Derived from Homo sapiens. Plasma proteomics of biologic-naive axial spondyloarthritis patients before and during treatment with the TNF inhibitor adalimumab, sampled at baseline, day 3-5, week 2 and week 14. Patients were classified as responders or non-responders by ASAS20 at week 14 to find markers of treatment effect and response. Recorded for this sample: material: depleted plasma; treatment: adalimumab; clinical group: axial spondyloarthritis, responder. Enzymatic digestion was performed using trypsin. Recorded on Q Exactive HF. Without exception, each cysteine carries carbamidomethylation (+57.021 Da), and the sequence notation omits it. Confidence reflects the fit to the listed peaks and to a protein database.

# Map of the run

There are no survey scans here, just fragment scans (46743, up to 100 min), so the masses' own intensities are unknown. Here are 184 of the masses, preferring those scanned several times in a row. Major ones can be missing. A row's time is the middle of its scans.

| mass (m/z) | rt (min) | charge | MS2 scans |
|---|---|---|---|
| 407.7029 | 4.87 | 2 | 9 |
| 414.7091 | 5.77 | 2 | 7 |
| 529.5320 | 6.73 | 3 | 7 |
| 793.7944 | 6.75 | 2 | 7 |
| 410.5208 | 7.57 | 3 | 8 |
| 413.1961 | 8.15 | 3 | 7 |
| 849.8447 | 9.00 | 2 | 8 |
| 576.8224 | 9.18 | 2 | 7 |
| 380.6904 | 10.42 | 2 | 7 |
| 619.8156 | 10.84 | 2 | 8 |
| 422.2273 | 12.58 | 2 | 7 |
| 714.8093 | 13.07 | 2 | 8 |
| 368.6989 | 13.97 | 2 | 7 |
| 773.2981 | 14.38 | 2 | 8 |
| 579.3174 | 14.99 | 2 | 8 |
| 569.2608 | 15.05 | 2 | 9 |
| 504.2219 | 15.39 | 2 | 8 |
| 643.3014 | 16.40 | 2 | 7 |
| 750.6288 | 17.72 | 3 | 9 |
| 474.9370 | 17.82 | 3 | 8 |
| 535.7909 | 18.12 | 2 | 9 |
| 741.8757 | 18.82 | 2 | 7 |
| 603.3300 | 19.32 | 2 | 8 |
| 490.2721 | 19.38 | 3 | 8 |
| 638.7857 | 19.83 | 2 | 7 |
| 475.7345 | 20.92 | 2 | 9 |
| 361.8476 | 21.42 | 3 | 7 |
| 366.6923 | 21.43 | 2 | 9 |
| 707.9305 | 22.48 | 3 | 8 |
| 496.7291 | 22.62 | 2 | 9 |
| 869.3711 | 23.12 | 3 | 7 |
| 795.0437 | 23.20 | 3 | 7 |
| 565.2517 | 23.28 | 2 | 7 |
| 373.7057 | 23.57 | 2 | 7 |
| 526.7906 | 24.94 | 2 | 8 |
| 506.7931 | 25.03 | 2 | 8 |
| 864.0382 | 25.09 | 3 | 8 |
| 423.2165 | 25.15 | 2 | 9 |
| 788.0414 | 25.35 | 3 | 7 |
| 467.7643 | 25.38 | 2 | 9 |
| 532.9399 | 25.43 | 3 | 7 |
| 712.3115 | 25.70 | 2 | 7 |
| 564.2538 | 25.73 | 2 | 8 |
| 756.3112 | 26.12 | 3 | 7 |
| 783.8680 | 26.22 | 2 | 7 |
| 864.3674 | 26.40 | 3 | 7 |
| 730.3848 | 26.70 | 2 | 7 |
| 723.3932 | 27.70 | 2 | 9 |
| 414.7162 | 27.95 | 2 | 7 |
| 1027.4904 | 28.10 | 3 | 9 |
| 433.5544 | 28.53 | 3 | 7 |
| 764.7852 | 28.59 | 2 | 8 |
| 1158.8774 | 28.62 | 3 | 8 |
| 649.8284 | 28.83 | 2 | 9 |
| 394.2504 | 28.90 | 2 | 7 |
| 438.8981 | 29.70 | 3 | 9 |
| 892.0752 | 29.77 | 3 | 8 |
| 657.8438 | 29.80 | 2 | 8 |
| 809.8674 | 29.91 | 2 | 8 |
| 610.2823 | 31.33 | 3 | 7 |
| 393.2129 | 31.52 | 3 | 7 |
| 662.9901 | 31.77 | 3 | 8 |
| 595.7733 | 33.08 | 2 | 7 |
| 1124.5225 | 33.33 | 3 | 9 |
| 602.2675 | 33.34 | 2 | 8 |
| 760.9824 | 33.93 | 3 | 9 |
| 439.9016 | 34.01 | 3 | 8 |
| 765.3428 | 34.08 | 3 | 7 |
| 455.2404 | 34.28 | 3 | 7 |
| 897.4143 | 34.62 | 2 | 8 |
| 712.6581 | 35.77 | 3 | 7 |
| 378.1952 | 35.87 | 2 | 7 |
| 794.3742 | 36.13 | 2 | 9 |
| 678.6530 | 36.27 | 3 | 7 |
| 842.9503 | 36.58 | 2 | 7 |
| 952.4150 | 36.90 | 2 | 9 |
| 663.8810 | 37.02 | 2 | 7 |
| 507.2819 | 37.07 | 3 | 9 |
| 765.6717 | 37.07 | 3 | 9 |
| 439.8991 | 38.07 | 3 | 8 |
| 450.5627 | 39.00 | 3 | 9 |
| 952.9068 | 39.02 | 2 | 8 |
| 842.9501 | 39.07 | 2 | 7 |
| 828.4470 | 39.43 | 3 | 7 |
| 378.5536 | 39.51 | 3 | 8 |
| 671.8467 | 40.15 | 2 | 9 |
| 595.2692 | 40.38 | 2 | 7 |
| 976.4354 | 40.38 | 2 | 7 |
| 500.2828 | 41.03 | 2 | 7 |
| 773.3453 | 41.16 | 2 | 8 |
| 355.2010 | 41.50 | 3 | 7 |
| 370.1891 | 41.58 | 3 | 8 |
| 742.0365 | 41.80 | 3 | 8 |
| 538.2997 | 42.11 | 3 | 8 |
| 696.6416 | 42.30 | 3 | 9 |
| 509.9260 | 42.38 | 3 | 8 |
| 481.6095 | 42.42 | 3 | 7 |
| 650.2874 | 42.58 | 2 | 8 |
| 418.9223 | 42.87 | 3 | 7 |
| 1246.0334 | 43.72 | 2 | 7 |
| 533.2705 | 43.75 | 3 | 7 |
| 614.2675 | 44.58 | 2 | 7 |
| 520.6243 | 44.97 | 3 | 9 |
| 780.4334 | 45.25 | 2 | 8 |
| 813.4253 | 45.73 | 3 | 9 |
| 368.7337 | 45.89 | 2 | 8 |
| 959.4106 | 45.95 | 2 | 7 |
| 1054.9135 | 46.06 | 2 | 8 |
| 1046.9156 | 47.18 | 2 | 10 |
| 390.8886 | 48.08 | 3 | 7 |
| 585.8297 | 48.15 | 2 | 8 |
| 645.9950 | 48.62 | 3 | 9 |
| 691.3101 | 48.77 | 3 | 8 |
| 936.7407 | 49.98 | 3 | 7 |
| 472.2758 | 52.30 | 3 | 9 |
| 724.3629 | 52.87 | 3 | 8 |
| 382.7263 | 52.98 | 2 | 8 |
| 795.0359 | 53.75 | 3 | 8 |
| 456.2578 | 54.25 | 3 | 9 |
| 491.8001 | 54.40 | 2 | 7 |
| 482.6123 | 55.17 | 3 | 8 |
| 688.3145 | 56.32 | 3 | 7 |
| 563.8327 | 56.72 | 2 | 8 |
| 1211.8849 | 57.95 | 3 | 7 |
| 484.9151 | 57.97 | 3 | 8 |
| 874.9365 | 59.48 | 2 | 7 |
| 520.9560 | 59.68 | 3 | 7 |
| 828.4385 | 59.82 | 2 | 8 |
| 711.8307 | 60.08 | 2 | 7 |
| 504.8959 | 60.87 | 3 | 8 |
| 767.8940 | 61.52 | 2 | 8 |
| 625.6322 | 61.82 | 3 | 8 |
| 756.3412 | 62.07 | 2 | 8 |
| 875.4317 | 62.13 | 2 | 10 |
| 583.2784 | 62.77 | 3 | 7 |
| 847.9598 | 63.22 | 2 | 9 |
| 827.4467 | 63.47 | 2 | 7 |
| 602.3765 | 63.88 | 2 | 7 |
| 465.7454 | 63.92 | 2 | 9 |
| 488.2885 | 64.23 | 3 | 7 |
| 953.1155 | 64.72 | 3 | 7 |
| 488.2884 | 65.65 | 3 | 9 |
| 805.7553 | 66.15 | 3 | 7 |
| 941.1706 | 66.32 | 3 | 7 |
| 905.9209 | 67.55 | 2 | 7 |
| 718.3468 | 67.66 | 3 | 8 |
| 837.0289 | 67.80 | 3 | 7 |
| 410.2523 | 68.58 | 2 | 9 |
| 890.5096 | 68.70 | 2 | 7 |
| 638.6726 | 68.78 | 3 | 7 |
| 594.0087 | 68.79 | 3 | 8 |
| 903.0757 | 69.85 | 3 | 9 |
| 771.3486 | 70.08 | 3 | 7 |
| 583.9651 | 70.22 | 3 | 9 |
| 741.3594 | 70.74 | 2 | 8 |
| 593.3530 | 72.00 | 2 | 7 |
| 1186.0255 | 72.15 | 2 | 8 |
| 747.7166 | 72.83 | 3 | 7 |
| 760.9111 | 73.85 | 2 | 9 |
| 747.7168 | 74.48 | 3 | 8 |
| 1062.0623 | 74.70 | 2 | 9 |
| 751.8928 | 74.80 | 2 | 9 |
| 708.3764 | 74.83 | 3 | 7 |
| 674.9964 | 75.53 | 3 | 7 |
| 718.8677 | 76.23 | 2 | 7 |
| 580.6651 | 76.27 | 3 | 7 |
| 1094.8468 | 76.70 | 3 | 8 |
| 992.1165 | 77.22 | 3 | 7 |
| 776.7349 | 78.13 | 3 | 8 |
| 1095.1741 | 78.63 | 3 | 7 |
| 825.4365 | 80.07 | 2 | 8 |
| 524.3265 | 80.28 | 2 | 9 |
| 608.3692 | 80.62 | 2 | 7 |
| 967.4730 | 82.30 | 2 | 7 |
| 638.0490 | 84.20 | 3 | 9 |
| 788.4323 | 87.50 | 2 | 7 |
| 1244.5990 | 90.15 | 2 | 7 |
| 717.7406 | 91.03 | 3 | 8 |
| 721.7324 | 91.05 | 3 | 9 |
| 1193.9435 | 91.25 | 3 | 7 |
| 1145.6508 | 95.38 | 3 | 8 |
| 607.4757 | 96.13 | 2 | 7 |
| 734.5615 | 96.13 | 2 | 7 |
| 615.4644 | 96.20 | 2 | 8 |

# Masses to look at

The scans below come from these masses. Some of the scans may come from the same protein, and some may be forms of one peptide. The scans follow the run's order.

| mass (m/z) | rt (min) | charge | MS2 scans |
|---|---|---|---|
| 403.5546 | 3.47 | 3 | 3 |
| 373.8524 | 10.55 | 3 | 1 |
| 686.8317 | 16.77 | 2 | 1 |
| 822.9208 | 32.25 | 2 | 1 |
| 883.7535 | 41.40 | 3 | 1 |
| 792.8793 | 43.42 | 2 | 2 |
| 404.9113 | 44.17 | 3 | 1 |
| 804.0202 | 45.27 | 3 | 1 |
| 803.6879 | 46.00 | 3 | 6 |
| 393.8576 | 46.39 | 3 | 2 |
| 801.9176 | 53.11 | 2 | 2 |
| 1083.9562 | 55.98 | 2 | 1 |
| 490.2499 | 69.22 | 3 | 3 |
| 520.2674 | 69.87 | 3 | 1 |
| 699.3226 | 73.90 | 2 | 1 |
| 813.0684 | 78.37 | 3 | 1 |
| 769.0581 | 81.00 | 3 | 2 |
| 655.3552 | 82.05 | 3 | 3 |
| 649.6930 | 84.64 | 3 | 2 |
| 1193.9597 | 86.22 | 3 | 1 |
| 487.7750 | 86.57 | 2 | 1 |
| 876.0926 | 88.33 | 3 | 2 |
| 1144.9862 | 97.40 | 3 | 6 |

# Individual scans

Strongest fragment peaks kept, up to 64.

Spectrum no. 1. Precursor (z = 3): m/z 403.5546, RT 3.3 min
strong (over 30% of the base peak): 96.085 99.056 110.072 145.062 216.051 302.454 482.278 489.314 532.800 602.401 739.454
Peak identities: 110.072 [immonium H], 145.062 [b2], 482.278 [y8^2], 489.314 [y4], 532.800 [y9^2], 602.401 [y5], 739.454 [y6]
Matches:
  GSTSHHLVSRK: confident, 99%
Protein: Apolipoprotein B-100 (APOB, P04114)

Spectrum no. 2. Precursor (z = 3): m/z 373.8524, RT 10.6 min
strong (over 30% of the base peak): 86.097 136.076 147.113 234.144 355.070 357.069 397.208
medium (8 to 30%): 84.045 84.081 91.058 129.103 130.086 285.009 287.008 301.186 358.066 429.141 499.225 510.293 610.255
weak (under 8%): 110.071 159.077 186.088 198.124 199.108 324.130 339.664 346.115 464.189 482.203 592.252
Peak identities: 84.045 [immonium E-H2O], 84.081 [immonium K-NH3], 86.097 [immonium L/I], 110.071 [immonium H], 129.103 [y1-H2O], 130.086 [y1-NH3], 136.076 [immonium Y], 147.113 [y1], 159.077 [a2], 186.088 [internal GQ], 199.108 [y3^2], 234.144 [y2], 324.130 [b3], 397.208 [y3], 464.189 [b5-H2O], 482.203 [b5], 510.293 [y4], 592.252 [b6-H2O], 610.255 [b6]
Matches:
  GEHTGQLYSK: confident, 99%
Protein: Apolipoprotein B-100 (APOB, P04114)

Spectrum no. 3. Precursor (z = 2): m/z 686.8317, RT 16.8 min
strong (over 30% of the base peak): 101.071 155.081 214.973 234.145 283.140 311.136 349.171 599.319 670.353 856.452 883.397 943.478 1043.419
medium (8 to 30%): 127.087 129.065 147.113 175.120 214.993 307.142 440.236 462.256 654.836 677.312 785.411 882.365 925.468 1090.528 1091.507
Peak identities: 101.071 [immonium Q], 127.087 [a2], 147.113 [y1], 155.081 [b2], 234.145 [y2], 283.140 [b3], 349.171 [y3], 462.256 [y4], 599.319 [y5], 785.411 [y7], 856.452 [y8], 925.468 [y9-H2O], 943.478 [y9], 1090.528 [y10]
Matches:
  GPQM[+15.9949]SASVHLDSK: confident, 99%
Protein: Apolipoprotein B-100 (APOB, P04114)

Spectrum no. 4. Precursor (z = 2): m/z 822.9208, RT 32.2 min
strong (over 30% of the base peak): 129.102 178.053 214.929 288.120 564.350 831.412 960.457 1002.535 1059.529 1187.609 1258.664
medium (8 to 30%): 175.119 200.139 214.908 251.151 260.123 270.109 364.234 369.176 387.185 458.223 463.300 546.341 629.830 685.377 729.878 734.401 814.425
Peak identities: 175.119 [y1], 200.139 [internal AK], 260.123 [a3], 270.109 [b3-H2O], 288.120 [b3], 369.176 [b4-H2O], 387.185 [b4], 458.223 [b5], 629.830 [y11^2], 685.377 [b7], 729.878 [y13^2], 814.425 [b8], 831.412 [y7], 960.457 [y8], 1059.529 [y9], 1187.609 [y10], 1258.664 [y11]
Matches:
  ADTVAKVQ[+0.9840]GVEFSHR: confident, 99%
Protein: Apolipoprotein B-100 (APOB, P04114)

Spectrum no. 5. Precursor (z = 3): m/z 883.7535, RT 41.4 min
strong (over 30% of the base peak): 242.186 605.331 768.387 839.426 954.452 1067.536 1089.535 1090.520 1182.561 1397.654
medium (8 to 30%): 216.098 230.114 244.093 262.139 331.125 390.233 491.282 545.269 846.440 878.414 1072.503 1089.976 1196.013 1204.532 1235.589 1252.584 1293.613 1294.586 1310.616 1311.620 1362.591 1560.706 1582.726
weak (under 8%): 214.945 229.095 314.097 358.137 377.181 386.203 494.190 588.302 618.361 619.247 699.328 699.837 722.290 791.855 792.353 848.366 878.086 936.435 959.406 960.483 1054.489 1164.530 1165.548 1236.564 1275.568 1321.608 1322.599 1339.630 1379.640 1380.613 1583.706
Peak identities: 216.098 [internal SQ], 229.095 [internal NN], 230.114 [internal TQ], 242.186 [b2], 244.093 [internal NE], 262.139 [y2], 331.125 [internal SQD], 358.137 [internal NNE], 377.181 [internal TQF], 390.233 [y3], 491.282 [y4], 494.190 [internal NEYS], 545.269 [b9^2], 588.302 [y5-NH3], 605.331 [y5], 618.361 [b5], 699.328 [y12^2], 768.387 [y6], 791.855 [b13^2], 792.353 [b13^2+i], 839.426 [y7], 846.440 [b7], 878.086 [precursor-NH3^3], 878.414 [precursor-NH3^3+i], 936.435 [y8-H2O], 954.452 [y8], 960.483 [b8], 1067.536 [y9], 1072.503 [b9-NH3], 1089.535 [b9], 1089.976 [y18^2], 1165.548 [y10-NH3], 1182.561 [y10], 1196.013 [y20-NH3^2], 1204.532 [y20^2], 1252.584 [b10], 1310.616 [y11], 1311.620 [y11+i], 1321.608 [b11-H2O], 1322.599 [b11-NH3], 1339.630 [b11], 1379.640 [y12-H2O], 1380.613 [y12-NH3], 1397.654 [y12], 1560.706 [y13], 1582.726 [b13]
Matches:
  LKTQFNNNEYSQDLDAYNTKDK: confident, 99%
Protein: Apolipoprotein B-100 (APOB, P04114)

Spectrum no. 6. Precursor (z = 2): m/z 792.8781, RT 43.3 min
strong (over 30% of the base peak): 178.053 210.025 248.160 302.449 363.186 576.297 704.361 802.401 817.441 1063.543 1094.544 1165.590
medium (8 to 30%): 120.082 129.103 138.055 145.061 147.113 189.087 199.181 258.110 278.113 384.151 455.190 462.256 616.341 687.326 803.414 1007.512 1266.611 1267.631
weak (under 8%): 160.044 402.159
Peak identities: 129.103 [y1-H2O], 145.061 [b2], 147.113 [y1], 189.087 [internal ST], 248.160 [y2], 278.113 [internal SW[+3.9949]], 363.186 [y3], 402.159 [b5-H2O], 462.256 [y4], 576.297 [y5], 687.326 [y6-NH3], 704.361 [y6], 817.441 [y7], 1007.512 [y8], 1094.544 [y9], 1165.590 [y10]
Matches:
  SGSSTASW[+3.9949]IQNVDTK: probable, 90%
Protein: Apolipoprotein B-100 (APOB, P04114)

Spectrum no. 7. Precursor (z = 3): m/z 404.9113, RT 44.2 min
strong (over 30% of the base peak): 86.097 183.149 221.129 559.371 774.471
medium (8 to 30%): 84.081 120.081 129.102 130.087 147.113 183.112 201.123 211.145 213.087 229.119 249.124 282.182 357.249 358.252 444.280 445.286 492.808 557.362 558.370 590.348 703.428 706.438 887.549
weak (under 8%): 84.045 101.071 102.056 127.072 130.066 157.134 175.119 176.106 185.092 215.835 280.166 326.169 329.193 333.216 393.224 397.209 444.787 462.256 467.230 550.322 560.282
Peak identities: 84.045 [immonium E-H2O], 84.081 [immonium K-NH3], 86.097 [immonium L/I], 102.056 [immonium E], 129.102 [y1-H2O], 130.087 [y1-NH3], 147.113 [y1], 183.149 [internal PL-CO], 185.092 [internal N[+0.9840]P-CO], 201.123 [a2], 211.145 [internal PL], 213.087 [internal N[+0.9840]P], 229.119 [b2], 282.182 [internal PLA], 326.169 [b3], 333.216 [y3], 397.209 [internal N[+0.9840]PLA], 444.280 [y8^2], 462.256 [y4], 492.808 [y9^2], 550.322 [y10^2], 590.348 [y5], 703.428 [y6], 774.471 [y7], 887.549 [y8]
Matches:
  IN[+0.9840]PLALKESVK: confident, 99%
Protein: Apolipoprotein B-100 (APOB, P04114)

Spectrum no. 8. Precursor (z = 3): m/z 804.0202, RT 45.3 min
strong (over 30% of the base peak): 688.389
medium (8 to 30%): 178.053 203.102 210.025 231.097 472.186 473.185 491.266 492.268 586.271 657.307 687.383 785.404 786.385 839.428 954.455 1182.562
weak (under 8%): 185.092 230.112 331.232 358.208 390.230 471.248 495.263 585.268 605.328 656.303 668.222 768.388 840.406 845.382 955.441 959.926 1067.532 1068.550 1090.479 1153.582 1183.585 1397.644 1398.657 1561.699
Peak identities: 230.112 [b2], 390.230 [y3], 605.328 [y5], 656.303 [y11^2], 768.388 [y6], 839.428 [y7], 954.455 [y8], 959.926 [y16^2], 1067.532 [y9], 1090.479 [y18^2], 1182.562 [y10], 1398.657 [y12], 1561.699 [y13]
Matches:
  TQFNNNEYSQ[+0.9840]DLDAYNTKDK with an M+1 precursor: likely, 65%
  TQ[+0.9840]FNNNEYSQ[+0.9840]DLDAYNTKDK: unlikely, 10%
  TQ[+0.9840]FNNNEYSQDLDAYNTKDK with an M+1 precursor: unlikely, 5%
The extra dalton could be deamidation or an isotope peak.
Protein: Apolipoprotein B-100 (APOB, P04114)

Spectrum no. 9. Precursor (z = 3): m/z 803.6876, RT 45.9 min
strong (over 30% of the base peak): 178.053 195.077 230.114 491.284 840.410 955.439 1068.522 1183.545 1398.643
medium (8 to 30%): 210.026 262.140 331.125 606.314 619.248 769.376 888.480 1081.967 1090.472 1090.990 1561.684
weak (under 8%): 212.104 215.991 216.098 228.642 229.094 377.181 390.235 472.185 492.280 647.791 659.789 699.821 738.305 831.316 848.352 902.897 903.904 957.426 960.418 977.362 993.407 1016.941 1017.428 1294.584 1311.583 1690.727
Compared with scan 5, the neutral mass is about 240.20 Da lighter. Recurring here: that scan's y2, y3 and y4.
Peak identities: 212.104 [b2-H2O], 216.098 [internal SQ], 229.094 [internal NN], 230.114 [b2], 262.140 [y2], 331.125 [internal SQD], 377.181 [b3], 390.235 [y3], 491.284 [y4], 606.314 [y5], 647.791 [y11-NH3^2], 699.821 [y12^2], 769.376 [y6], 831.316 [b7-NH3], 840.410 [y7], 848.352 [b7], 902.897 [y15^2], 955.439 [y8], 993.407 [b8-H2O], 1016.941 [y17^2], 1068.522 [y9], 1081.967 [y18-NH3^2], 1090.472 [y18^2], 1183.545 [y10], 1294.584 [y11-NH3], 1398.643 [y12], 1561.684 [y13], 1690.727 [y14]
Matches:
  TQFNNNEYSQDLDAYN[+0.9840]TKDK: confident, 99%
Protein: Apolipoprotein B-100 (APOB, P04114)

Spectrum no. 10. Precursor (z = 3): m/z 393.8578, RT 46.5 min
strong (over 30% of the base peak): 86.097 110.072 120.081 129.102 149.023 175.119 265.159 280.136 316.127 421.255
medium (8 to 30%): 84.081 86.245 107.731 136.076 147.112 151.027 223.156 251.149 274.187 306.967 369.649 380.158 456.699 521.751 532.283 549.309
Peak identities: 86.097 [immonium L/I], 110.072 [immonium H], 120.081 [immonium F], 175.119 [y1], 223.156 [a2], 251.149 [b2], 274.187 [y2], 316.127 [b5^2], 380.158 [b6^2], 421.255 [y3], 456.699 [y7-NH3^2], 521.751 [y8^2], 532.283 [y4-NH3], 549.309 [y4]
Matches:
  HINIDQFVR with a calcium ion in place of two protons (+37.947 Da) (unlocalised): probable, 90%
Protein: Apolipoprotein B-100 (APOB, P04114)

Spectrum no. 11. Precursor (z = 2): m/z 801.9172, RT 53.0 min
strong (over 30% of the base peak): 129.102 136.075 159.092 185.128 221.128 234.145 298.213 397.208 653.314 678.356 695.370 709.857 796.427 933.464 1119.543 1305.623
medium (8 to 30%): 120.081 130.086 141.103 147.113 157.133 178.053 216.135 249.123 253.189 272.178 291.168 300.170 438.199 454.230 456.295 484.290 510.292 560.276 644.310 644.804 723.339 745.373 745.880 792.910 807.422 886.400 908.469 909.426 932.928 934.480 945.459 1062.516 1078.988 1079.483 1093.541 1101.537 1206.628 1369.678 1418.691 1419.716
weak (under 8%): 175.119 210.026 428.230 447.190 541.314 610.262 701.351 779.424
Compared with scan 2, this peptide measures about 483.28 Da heavier. Recurring here: that scan's y1, y2, y3 and y4. Moved by the same mass: scan 2's b3 to 807.422 (b7 here), b6 to 1093.541 (b10 here).
Peak identities: 129.102 [y1-H2O], 130.086 [y1-NH3], 136.075 [immonium Y], 147.113 [y1], 157.133 [a2], 159.092 [immonium W], 185.128 [b2], 216.135 [y2-H2O], 234.145 [y2], 272.178 [internal LW-CO], 298.213 [b3], 300.170 [internal LW], 397.208 [y3], 428.230 [internal ALWG], 456.295 [a4], 484.290 [b4], 510.292 [y4], 541.314 [b5], 560.276 [y10^2], 644.310 [y11-H2O^2], 644.804 [y11-NH3^2], 653.314 [y11^2], 695.370 [y6], 701.351 [y12-NH3^2], 709.857 [y12^2], 745.373 [y13^2], 745.880 [y13^2+i], 779.424 [a7], 792.910 [precursor-H2O^2], 796.427 [y7], 807.422 [b7], 908.469 [b8], 1062.516 [y9], 1093.541 [b10], 1101.537 [y10-H2O], 1119.543 [y10], 1206.628 [b11], 1305.623 [y11], 1369.678 [b12]
Matches:
  LALWGEHTGQLYSK: confident, 99%
Protein: Apolipoprotein B-100 (APOB, P04114)

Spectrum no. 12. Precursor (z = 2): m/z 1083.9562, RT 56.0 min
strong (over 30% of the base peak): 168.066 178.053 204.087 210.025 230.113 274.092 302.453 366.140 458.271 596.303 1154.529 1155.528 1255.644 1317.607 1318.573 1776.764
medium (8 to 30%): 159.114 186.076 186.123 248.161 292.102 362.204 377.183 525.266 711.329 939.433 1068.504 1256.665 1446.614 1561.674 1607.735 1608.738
Peak identities: 230.113 [b2], 248.161 [y2], 362.204 [y3], 377.183 [b3], 525.266 [y4], 596.303 [y5], 711.329 [y6], 939.433 [y8], 1154.529 [y10], 1155.528 [y10+i], 1317.607 [y11], 1446.614 [y12], 1561.674 [y13]
Matches:
  TQFNN[+0.9840]N[+0.9840]EYSQDLDAYNTK: possible, 40%
  TQFN[+0.9840]NN[+0.9840]EYSQDLDAYNTK: unlikely, 30%
  TQFNN[+0.9840]NEYSQ[+0.9840]DLDAYNTK: unlikely, 5%
  TQFN[+0.9840]N[+0.9840]NEYSQDLDAYNTK: unlikely, 5%
Same sequence; the site is what is uncertain.
Protein: Apolipoprotein B-100 (APOB, P04114)

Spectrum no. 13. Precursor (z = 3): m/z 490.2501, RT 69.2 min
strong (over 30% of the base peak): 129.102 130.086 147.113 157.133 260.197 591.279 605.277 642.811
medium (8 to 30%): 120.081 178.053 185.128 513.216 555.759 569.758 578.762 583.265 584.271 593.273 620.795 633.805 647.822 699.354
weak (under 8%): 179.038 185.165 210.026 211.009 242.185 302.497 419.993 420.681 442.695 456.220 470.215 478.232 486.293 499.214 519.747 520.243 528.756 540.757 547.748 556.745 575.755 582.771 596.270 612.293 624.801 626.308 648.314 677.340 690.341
Peak identities: 120.081 [immonium F], 129.102 [y1-H2O], 130.086 [y1-NH3], 147.113 [y1], 157.133 [a2], 185.128 [b2], 242.185 [y2-H2O], 260.197 [y2], 486.293 [y4], 584.271 [y10-H2O^2], 593.273 [y10^2], 633.805 [y11-H2O^2], 642.811 [y11^2], 690.341 [y12-H2O^2], 699.354 [y12^2]
Matches:
  ALVEQGFTVPEIK with a calcium ion in place of two protons (+37.947 Da) (unlocalised): probable, 90%
Protein: Apolipoprotein B-100 (APOB, P04114)

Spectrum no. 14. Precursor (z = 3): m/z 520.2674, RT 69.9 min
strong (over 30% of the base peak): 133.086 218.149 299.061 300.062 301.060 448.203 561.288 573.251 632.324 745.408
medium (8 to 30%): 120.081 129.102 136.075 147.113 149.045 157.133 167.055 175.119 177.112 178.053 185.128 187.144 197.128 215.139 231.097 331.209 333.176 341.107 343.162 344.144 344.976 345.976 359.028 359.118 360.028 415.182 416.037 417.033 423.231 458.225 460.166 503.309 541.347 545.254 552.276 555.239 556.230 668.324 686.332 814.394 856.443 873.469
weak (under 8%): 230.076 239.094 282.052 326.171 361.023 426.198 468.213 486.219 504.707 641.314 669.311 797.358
Peak identities: 129.102 [y1-H2O], 147.113 [y1], 157.133 [internal IA-CO], 185.128 [internal IA], 187.144 [a2], 197.128 [b2-H2O], 215.139 [b2], 218.149 [y2], 230.076 [internal ND], 231.097 [internal TE], 326.171 [b3-H2O], 333.176 [y3], 341.107 [internal END-H2O], 343.162 [internal NDI], 344.144 [internal LDD], 359.118 [internal END], 415.182 [internal ALDD], 448.203 [y4], 458.225 [b4], 460.166 [internal TEND], 545.254 [a5], 555.239 [b5-H2O], 556.230 [b5-NH3], 561.288 [y5], 573.251 [b5], 632.324 [y6], 668.324 [b6-H2O], 669.311 [b6-NH3], 686.332 [b6], 745.408 [y7], 814.394 [b7], 856.443 [y8-NH3], 873.469 [y8]
Matches:
  ITENDIQIALDDAK: probable, 90%
Protein: Apolipoprotein B-100 (APOB, P04114)

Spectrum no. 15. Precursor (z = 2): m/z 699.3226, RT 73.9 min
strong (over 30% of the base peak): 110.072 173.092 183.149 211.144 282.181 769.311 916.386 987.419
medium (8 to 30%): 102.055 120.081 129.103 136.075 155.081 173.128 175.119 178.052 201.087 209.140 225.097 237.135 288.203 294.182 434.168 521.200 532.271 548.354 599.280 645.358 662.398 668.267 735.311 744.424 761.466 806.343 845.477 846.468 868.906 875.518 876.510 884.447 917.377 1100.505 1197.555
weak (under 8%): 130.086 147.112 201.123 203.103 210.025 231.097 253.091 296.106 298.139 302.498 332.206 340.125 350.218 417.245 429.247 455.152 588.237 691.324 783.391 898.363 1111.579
Peak identities: 102.055 [immonium E], 110.072 [immonium H], 120.081 [immonium F], 136.075 [immonium Y], 173.092 [a2], 201.087 [b2], 282.181 [internal PLA], 298.139 [b3], 340.125 [internal SHD], 429.247 [internal PLAF], 434.168 [y3], 521.200 [y4], 599.280 [y10^2], 668.267 [y5], 769.311 [y6], 916.386 [y7], 987.419 [y8], 1100.505 [y9], 1197.555 [y10]
Matches:
  AEPLAFTFSHDY: confident, 99%
Protein: Apolipoprotein B-100 (APOB, P04114)

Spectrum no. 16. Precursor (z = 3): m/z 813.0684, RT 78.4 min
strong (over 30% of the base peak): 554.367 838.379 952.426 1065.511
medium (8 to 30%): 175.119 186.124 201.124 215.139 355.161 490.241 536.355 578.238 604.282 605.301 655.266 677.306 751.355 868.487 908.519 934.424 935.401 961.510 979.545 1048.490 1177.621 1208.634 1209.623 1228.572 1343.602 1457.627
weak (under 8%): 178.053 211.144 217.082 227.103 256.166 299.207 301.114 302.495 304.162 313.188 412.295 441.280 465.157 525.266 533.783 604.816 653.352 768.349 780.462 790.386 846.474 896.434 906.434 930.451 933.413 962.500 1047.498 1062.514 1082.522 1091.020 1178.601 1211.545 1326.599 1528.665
Peak identities: 175.119 [y1], 186.124 [internal GK], 211.144 [internal LP], 227.103 [internal PQ[+0.9840]], 256.166 [b3], 299.207 [internal LGK], 301.114 [internal AND], 304.162 [y2], 313.188 [b4], 355.161 [internal PQ[+0.9840]Q], 441.280 [b5], 490.241 [y3], 536.355 [b6-H2O], 554.367 [b6], 604.282 [y4], 604.816 [b12^2], 655.266 [internal PQ[+0.9840]QAND], 751.355 [y5], 780.462 [b8], 838.379 [y6], 908.519 [b9], 933.413 [y15-NH3^2], 934.424 [y7-H2O], 935.401 [y7-NH3], 952.426 [y7], 979.545 [b10], 1047.498 [y8-H2O], 1048.490 [y8-NH3], 1062.514 [y17^2], 1065.511 [y8], 1091.020 [y18^2], 1208.634 [b12], 1211.545 [y9-NH3], 1228.572 [y9], 1343.602 [y10], 1457.627 [y11], 1528.665 [y12]
Matches:
  AALGKLPQ[+0.9840]QANDYLNSFNWER with an M+1 precursor: probable, 85%
  AALGKLPQQ[+0.9840]ANDYLNSFNWER with an M+1 precursor: unlikely, 5%
Protein: Apolipoprotein B-100 (APOB, P04114)

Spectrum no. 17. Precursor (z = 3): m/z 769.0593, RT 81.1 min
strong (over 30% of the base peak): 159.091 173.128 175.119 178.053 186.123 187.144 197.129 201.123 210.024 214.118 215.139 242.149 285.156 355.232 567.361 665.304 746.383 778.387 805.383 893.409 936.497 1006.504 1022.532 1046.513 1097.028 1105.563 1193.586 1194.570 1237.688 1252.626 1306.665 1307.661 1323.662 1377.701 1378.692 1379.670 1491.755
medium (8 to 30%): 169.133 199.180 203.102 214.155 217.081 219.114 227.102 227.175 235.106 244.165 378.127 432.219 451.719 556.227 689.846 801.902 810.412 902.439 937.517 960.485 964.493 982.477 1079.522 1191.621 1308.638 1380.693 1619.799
Relative to scan 14, this peptide measures about 746.38 Da heavier. The peaks in common include that scan's b2. Moved by the same mass: that scan's y4 to 1194.570 (y10 here), y5 to 1307.661 (y11 here), y6 to 1378.692 (y12 here), y7 to 1491.755 (y13 here).
Peak identities: 187.144 [a2], 197.129 [b2-H2O], 215.139 [b2], 355.232 [internal IQI], 556.227 [b5-NH3], 689.846 [y12^2], 746.383 [y13^2], 801.902 [y14-NH3^2], 810.412 [y14^2], 964.493 [y8], 1006.504 [b18-H2O^2], 1079.522 [y9], 1194.570 [y10], 1307.661 [y11], 1323.662 [b12-H2O], 1378.692 [y12], 1491.755 [y13], 1619.799 [y14]
Matches:
  ITENDIQIALDDAKIN[+0.9840]FNEK: possible, 50%
  ITENDIQIALDDAKINFN[+0.9840]EK: unlikely, 30%
Same sequence; the site is what is uncertain.
Protein: Apolipoprotein B-100 (APOB, P04114)

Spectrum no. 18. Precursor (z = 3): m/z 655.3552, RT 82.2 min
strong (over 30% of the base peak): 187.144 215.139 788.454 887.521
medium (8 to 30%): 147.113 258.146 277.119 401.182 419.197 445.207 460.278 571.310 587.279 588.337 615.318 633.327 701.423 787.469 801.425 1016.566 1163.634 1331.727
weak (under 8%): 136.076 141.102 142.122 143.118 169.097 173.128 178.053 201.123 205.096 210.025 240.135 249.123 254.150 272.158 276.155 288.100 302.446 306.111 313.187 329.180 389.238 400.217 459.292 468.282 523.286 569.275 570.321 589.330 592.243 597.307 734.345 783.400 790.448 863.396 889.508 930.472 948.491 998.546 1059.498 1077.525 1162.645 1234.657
Peak identities: 141.102 [internal PA-CO], 147.113 [y1], 169.097 [internal PA], 173.128 [internal SL-CO], 187.144 [a2], 201.123 [internal SL], 215.139 [b2], 249.123 [internal FE-CO], 258.146 [y2-H2O], 276.155 [y2], 277.119 [internal FE], 288.100 [internal GTM[+15.9949]-H2O], 306.111 [internal GTM[+15.9949]], 313.187 [internal LQA], 329.180 [internal SLQ], 389.238 [y3], 400.217 [internal SLQA], 419.197 [internal LGTM[+15.9949]], 445.207 [internal PAFE], 460.278 [y4], 468.282 [b5-H2O], 571.310 [y5-NH3], 588.337 [y5], 615.318 [b6-H2O], 633.327 [b6], 701.423 [y6], 783.400 [b8-H2O], 788.454 [y7], 801.425 [b8], 887.521 [y8], 930.472 [b9-H2O], 948.491 [b9], 998.546 [y9-H2O], 1016.566 [y9], 1077.525 [b10], 1163.634 [y10], 1234.657 [y11], 1331.727 [y12]
Matches:
  TILGTM[+15.9949]PAFEVSLQALQ[+0.9840]K: confident, 99%
Protein: Apolipoprotein B-100 (APOB, P04114)

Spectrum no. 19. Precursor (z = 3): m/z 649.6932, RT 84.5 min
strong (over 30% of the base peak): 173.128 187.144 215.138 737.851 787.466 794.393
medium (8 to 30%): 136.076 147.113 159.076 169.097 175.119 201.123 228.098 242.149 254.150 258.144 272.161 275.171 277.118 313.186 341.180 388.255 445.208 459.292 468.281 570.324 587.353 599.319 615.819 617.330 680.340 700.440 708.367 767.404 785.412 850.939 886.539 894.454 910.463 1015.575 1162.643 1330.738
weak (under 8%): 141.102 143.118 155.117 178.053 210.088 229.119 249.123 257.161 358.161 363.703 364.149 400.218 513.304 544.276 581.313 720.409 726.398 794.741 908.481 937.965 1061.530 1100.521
Peak identities: 141.102 [internal PA-CO], 147.113 [y1], 159.076 [internal GT], 169.097 [internal PA], 173.128 [internal SL-CO], 187.144 [a2], 201.123 [internal SL], 215.138 [b2], 229.119 [internal EV], 242.149 [internal LQ], 249.123 [internal FE-CO], 254.150 [internal LGT-H2O], 257.161 [y2-H2O], 258.144 [y2-NH3], 272.161 [internal LGT], 275.171 [y2], 277.118 [internal FE], 313.186 [internal LQA], 388.255 [y3], 400.218 [internal SLQA], 445.208 [internal PAFE], 459.292 [y4], 468.281 [b5-H2O], 544.276 [internal PAFEV], 570.324 [y5-NH3], 587.353 [y5], 599.319 [b6-H2O], 617.330 [b6], 700.440 [y6], 767.404 [b8-H2O], 785.412 [b8], 787.466 [y7], 886.539 [y8], 1015.575 [y9], 1061.530 [b10], 1162.643 [y10], 1330.738 [y12]
Matches:
  TILGTMPAFEVSLQALQK: confident, 98%
Protein: Apolipoprotein B-100 (APOB, P04114)

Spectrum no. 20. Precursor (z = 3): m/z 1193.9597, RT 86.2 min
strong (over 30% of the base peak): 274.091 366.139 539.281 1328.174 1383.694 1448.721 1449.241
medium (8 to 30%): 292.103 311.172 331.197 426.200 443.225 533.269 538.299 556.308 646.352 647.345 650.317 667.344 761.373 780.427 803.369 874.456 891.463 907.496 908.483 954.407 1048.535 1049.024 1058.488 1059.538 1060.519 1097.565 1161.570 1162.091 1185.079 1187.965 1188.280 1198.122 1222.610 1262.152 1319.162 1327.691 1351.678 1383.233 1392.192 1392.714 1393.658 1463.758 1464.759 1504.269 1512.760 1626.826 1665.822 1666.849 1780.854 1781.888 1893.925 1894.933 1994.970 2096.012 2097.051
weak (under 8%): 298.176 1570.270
Peak identities: 311.172 [b3-H2O], 426.200 [b4-NH3], 443.225 [b4], 533.269 [y5], 538.299 [b5-H2O], 539.281 [b5-NH3], 556.308 [b5], 646.352 [y6], 667.344 [b6-NH3], 761.373 [y7], 780.427 [b7-NH3], 874.456 [y8], 907.496 [b8-H2O], 908.483 [b8-NH3], 1048.535 [y19^2], 1059.538 [y10], 1187.965 [precursor-H2O^3], 1188.280 [precursor-NH3^3], 1198.122 [y22^2], 1222.610 [y11], 1319.162 [y24-H2O^2], 1328.174 [y24^2], 1383.694 [y25-NH3^2], 1392.192 [y25^2], 1448.721 [y26^2], 1463.758 [y13], 1464.759 [y13+i], 1504.269 [y27-NH3^2], 1512.760 [y27^2], 1665.822 [y15], 1666.849 [y30-H2O^2], 1780.854 [y16], 1893.925 [y17], 1894.933 [y17+i], 1994.970 [y18], 2096.012 [y19]
Matches:
  QTVNLQLQPYSLVTTLN[+0.9840]SDLKYNALDLTNNGK: possible, 55%
  QTVNLQLQPYSLVTTLNSDLKYN[+0.9840]ALDLTNNGK: possible, 40%
Same sequence; the site is what is uncertain.
Protein: Apolipoprotein B-100 (APOB, P04114)

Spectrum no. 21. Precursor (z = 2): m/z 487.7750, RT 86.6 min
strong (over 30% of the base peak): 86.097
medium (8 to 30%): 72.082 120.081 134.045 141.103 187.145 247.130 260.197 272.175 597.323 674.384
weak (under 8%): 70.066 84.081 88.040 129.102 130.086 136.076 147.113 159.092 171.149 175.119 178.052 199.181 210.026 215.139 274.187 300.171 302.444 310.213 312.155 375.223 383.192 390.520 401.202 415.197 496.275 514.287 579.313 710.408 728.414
Peak identities: 86.097 [immonium L/I], 88.040 [immonium D], 134.045 [y1], 187.145 [a2], 215.139 [b2], 247.130 [y2], 383.192 [b4-H2O], 401.202 [b4], 496.275 [b5-H2O], 514.287 [b5], 597.323 [b6-H2O], 710.408 [b7-H2O], 728.414 [b7]
Matches:
  TLADLTLLD: confident, 99%
Protein: Apolipoprotein B-100 (APOB, P04114)

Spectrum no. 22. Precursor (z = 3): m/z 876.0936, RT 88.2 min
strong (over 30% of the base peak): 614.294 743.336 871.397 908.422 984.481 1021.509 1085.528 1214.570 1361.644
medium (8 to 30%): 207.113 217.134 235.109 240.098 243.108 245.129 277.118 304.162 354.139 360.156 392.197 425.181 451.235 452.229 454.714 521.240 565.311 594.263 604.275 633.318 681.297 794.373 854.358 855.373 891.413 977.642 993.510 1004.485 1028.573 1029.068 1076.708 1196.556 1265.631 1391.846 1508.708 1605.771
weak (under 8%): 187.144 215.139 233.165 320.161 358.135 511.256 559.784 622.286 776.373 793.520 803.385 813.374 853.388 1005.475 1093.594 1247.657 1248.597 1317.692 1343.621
Peak identities: 187.144 [internal TL-CO], 215.139 [internal TL], 217.134 [internal PF-CO], 243.108 [b2], 245.129 [internal PF], 277.118 [internal FE], 304.162 [y2], 358.135 [b3], 392.197 [internal PFF], 451.235 [y3], 452.229 [internal HSIN], 454.714 [b8^2], 511.256 [b9^2], 521.240 [internal PFFE], 559.784 [b10^2], 594.263 [b5], 614.294 [y4], 622.286 [internal PFFET], 633.318 [b11^2], 681.297 [b6], 743.336 [y5], 776.373 [b7-H2O], 794.373 [b7], 803.385 [y12^2], 853.388 [y6-H2O], 871.397 [y6], 908.422 [b8], 984.481 [y7], 993.510 [a9], 1004.485 [b9-NH3], 1021.509 [b9], 1085.528 [y8], 1196.556 [y9-H2O], 1214.570 [y9], 1248.597 [b11-NH3], 1265.631 [b11], 1343.621 [y10-H2O], 1361.644 [y10], 1508.708 [y11], 1605.771 [y12]
Matches:
  NQDVHSINLPFFETLQEYFER: confident, 99%
Protein: Apolipoprotein B-100 (APOB, P04114)

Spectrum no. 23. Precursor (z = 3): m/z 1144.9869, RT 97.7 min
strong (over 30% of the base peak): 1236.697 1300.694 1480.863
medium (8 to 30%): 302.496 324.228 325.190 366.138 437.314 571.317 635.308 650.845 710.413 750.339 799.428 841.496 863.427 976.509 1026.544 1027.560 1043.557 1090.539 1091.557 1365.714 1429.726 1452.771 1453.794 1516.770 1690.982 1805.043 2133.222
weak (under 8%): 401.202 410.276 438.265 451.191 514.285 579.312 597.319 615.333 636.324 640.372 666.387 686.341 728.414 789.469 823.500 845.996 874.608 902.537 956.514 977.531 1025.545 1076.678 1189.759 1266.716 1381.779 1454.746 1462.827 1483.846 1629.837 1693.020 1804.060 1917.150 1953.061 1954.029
Against scan 21, the neutral mass is about 2458.40 Da heavier. Recurring here: scan 21's b4, b5 and b7.
Peak identities: 324.228 [internal PLL], 401.202 [b4], 438.265 [internal PINI], 451.191 [y3], 514.285 [b5], 571.317 [y5-CH4SO], 597.319 [b6-H2O], 615.333 [b6], 635.308 [y5], 650.845 [y11^2], 686.341 [y6-CH4SO], 710.413 [b7-H2O], 728.414 [b7], 750.339 [y6], 789.469 [b15^2], 799.428 [y7-CH4SO], 823.500 [b8-H2O], 841.496 [b8], 845.996 [b16^2], 863.427 [y7], 902.537 [b17^2], 956.514 [b9], 976.509 [y8], 1025.545 [b10-H2O], 1026.544 [y9-CH4SO], 1043.557 [b10], 1090.539 [y9], 1300.694 [y11], 1381.779 [b13], 1429.726 [y12], 1462.827 [b14-H2O], 1480.863 [b14], 1516.770 [y13], 1629.837 [y14], 1690.982 [b16], 1804.060 [b17], 1917.150 [b18], 1953.061 [y17], 2133.222 [b20]
Matches:
  TLADLTLLDSPIKVPLLLSEPINIIDALEM[+15.9949]R: probable, 90%
Protein: Apolipoprotein B-100 (APOB, P04114)

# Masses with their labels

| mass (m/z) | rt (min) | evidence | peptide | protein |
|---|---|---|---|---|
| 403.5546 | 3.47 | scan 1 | GSTSHHLVSRK | APOB |
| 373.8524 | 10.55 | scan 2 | GEHTGQLYSK | APOB |
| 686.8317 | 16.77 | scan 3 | GPQM[+15.9949]SASVHLDSK | APOB |
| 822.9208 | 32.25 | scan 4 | ADTVAKVQ[+0.9840]GVEFSHR | APOB |
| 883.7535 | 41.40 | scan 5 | LKTQFNNNEYSQDLDAYNTKDK | APOB |
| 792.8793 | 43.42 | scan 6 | SGSSTASW[+3.9949]IQNVDTK | APOB |
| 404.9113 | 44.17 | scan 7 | IN[+0.9840]PLALKESVK | APOB |
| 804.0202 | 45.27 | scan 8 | TQFNNNEYSQ[+0.9840]DLDAYNTKDK with an M+1 precursor (uncertain) | APOB |
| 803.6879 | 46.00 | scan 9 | TQFNNNEYSQDLDAYN[+0.9840]TKDK | APOB |
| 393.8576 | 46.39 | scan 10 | HINIDQFVR + a calcium ion in place of two protons (+37.947 Da) (site open) | APOB |
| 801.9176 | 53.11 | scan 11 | LALWGEHTGQLYSK | APOB |
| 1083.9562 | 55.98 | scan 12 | TQFNN[+0.9840]N[+0.9840]EYSQDLDAYNTK (site uncertain) | APOB |
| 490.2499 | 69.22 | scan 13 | ALVEQGFTVPEIK, carrying a calcium ion in place of two protons (+37.947 Da) at an undetermined site | APOB |
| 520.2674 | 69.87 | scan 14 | ITENDIQIALDDAK | APOB |
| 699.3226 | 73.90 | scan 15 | AEPLAFTFSHDY | APOB |
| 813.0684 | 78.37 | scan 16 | AALGKLPQ[+0.9840]QANDYLNSFNWER with an M+1 precursor | APOB |
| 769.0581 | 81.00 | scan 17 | ITENDIQIALDDAKIN[+0.9840]FNEK (site uncertain) | APOB |
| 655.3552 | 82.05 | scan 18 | TILGTM[+15.9949]PAFEVSLQALQ[+0.9840]K | APOB |
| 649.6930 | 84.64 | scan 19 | TILGTMPAFEVSLQALQK | APOB |
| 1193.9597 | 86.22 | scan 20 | QTVNLQLQPYSLVTTLN[+0.9840]SDLKYNALDLTNNGK (site uncertain) | APOB |
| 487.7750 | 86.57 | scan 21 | TLADLTLLD | APOB |
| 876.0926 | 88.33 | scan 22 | NQDVHSINLPFFETLQEYFER | APOB |
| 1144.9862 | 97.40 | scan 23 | TLADLTLLDSPIKVPLLLSEPINIIDALEM[+15.9949]R | APOB |

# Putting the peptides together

- Scans 1, 2, 3, 4, 5, 6, 7, 8, 9, 10, 11, 12, 13, 14, 15, 16, 17, 18, 19, 20, 21, 22 and 23: 21 peptides of Apolipoprotein B-100 (APOB, P04114). These scans cover residues 1462-1474, 1782-1813, 1853-1867, 1917-1930, 1935-1946, 1948-1958, 1983-2004, 2013-2043, 2063-2083, 2101-2109, 2113-2133, 2151-2170, 2241-2255, 2579-2609 and 2819-2829 of its 4563 residues.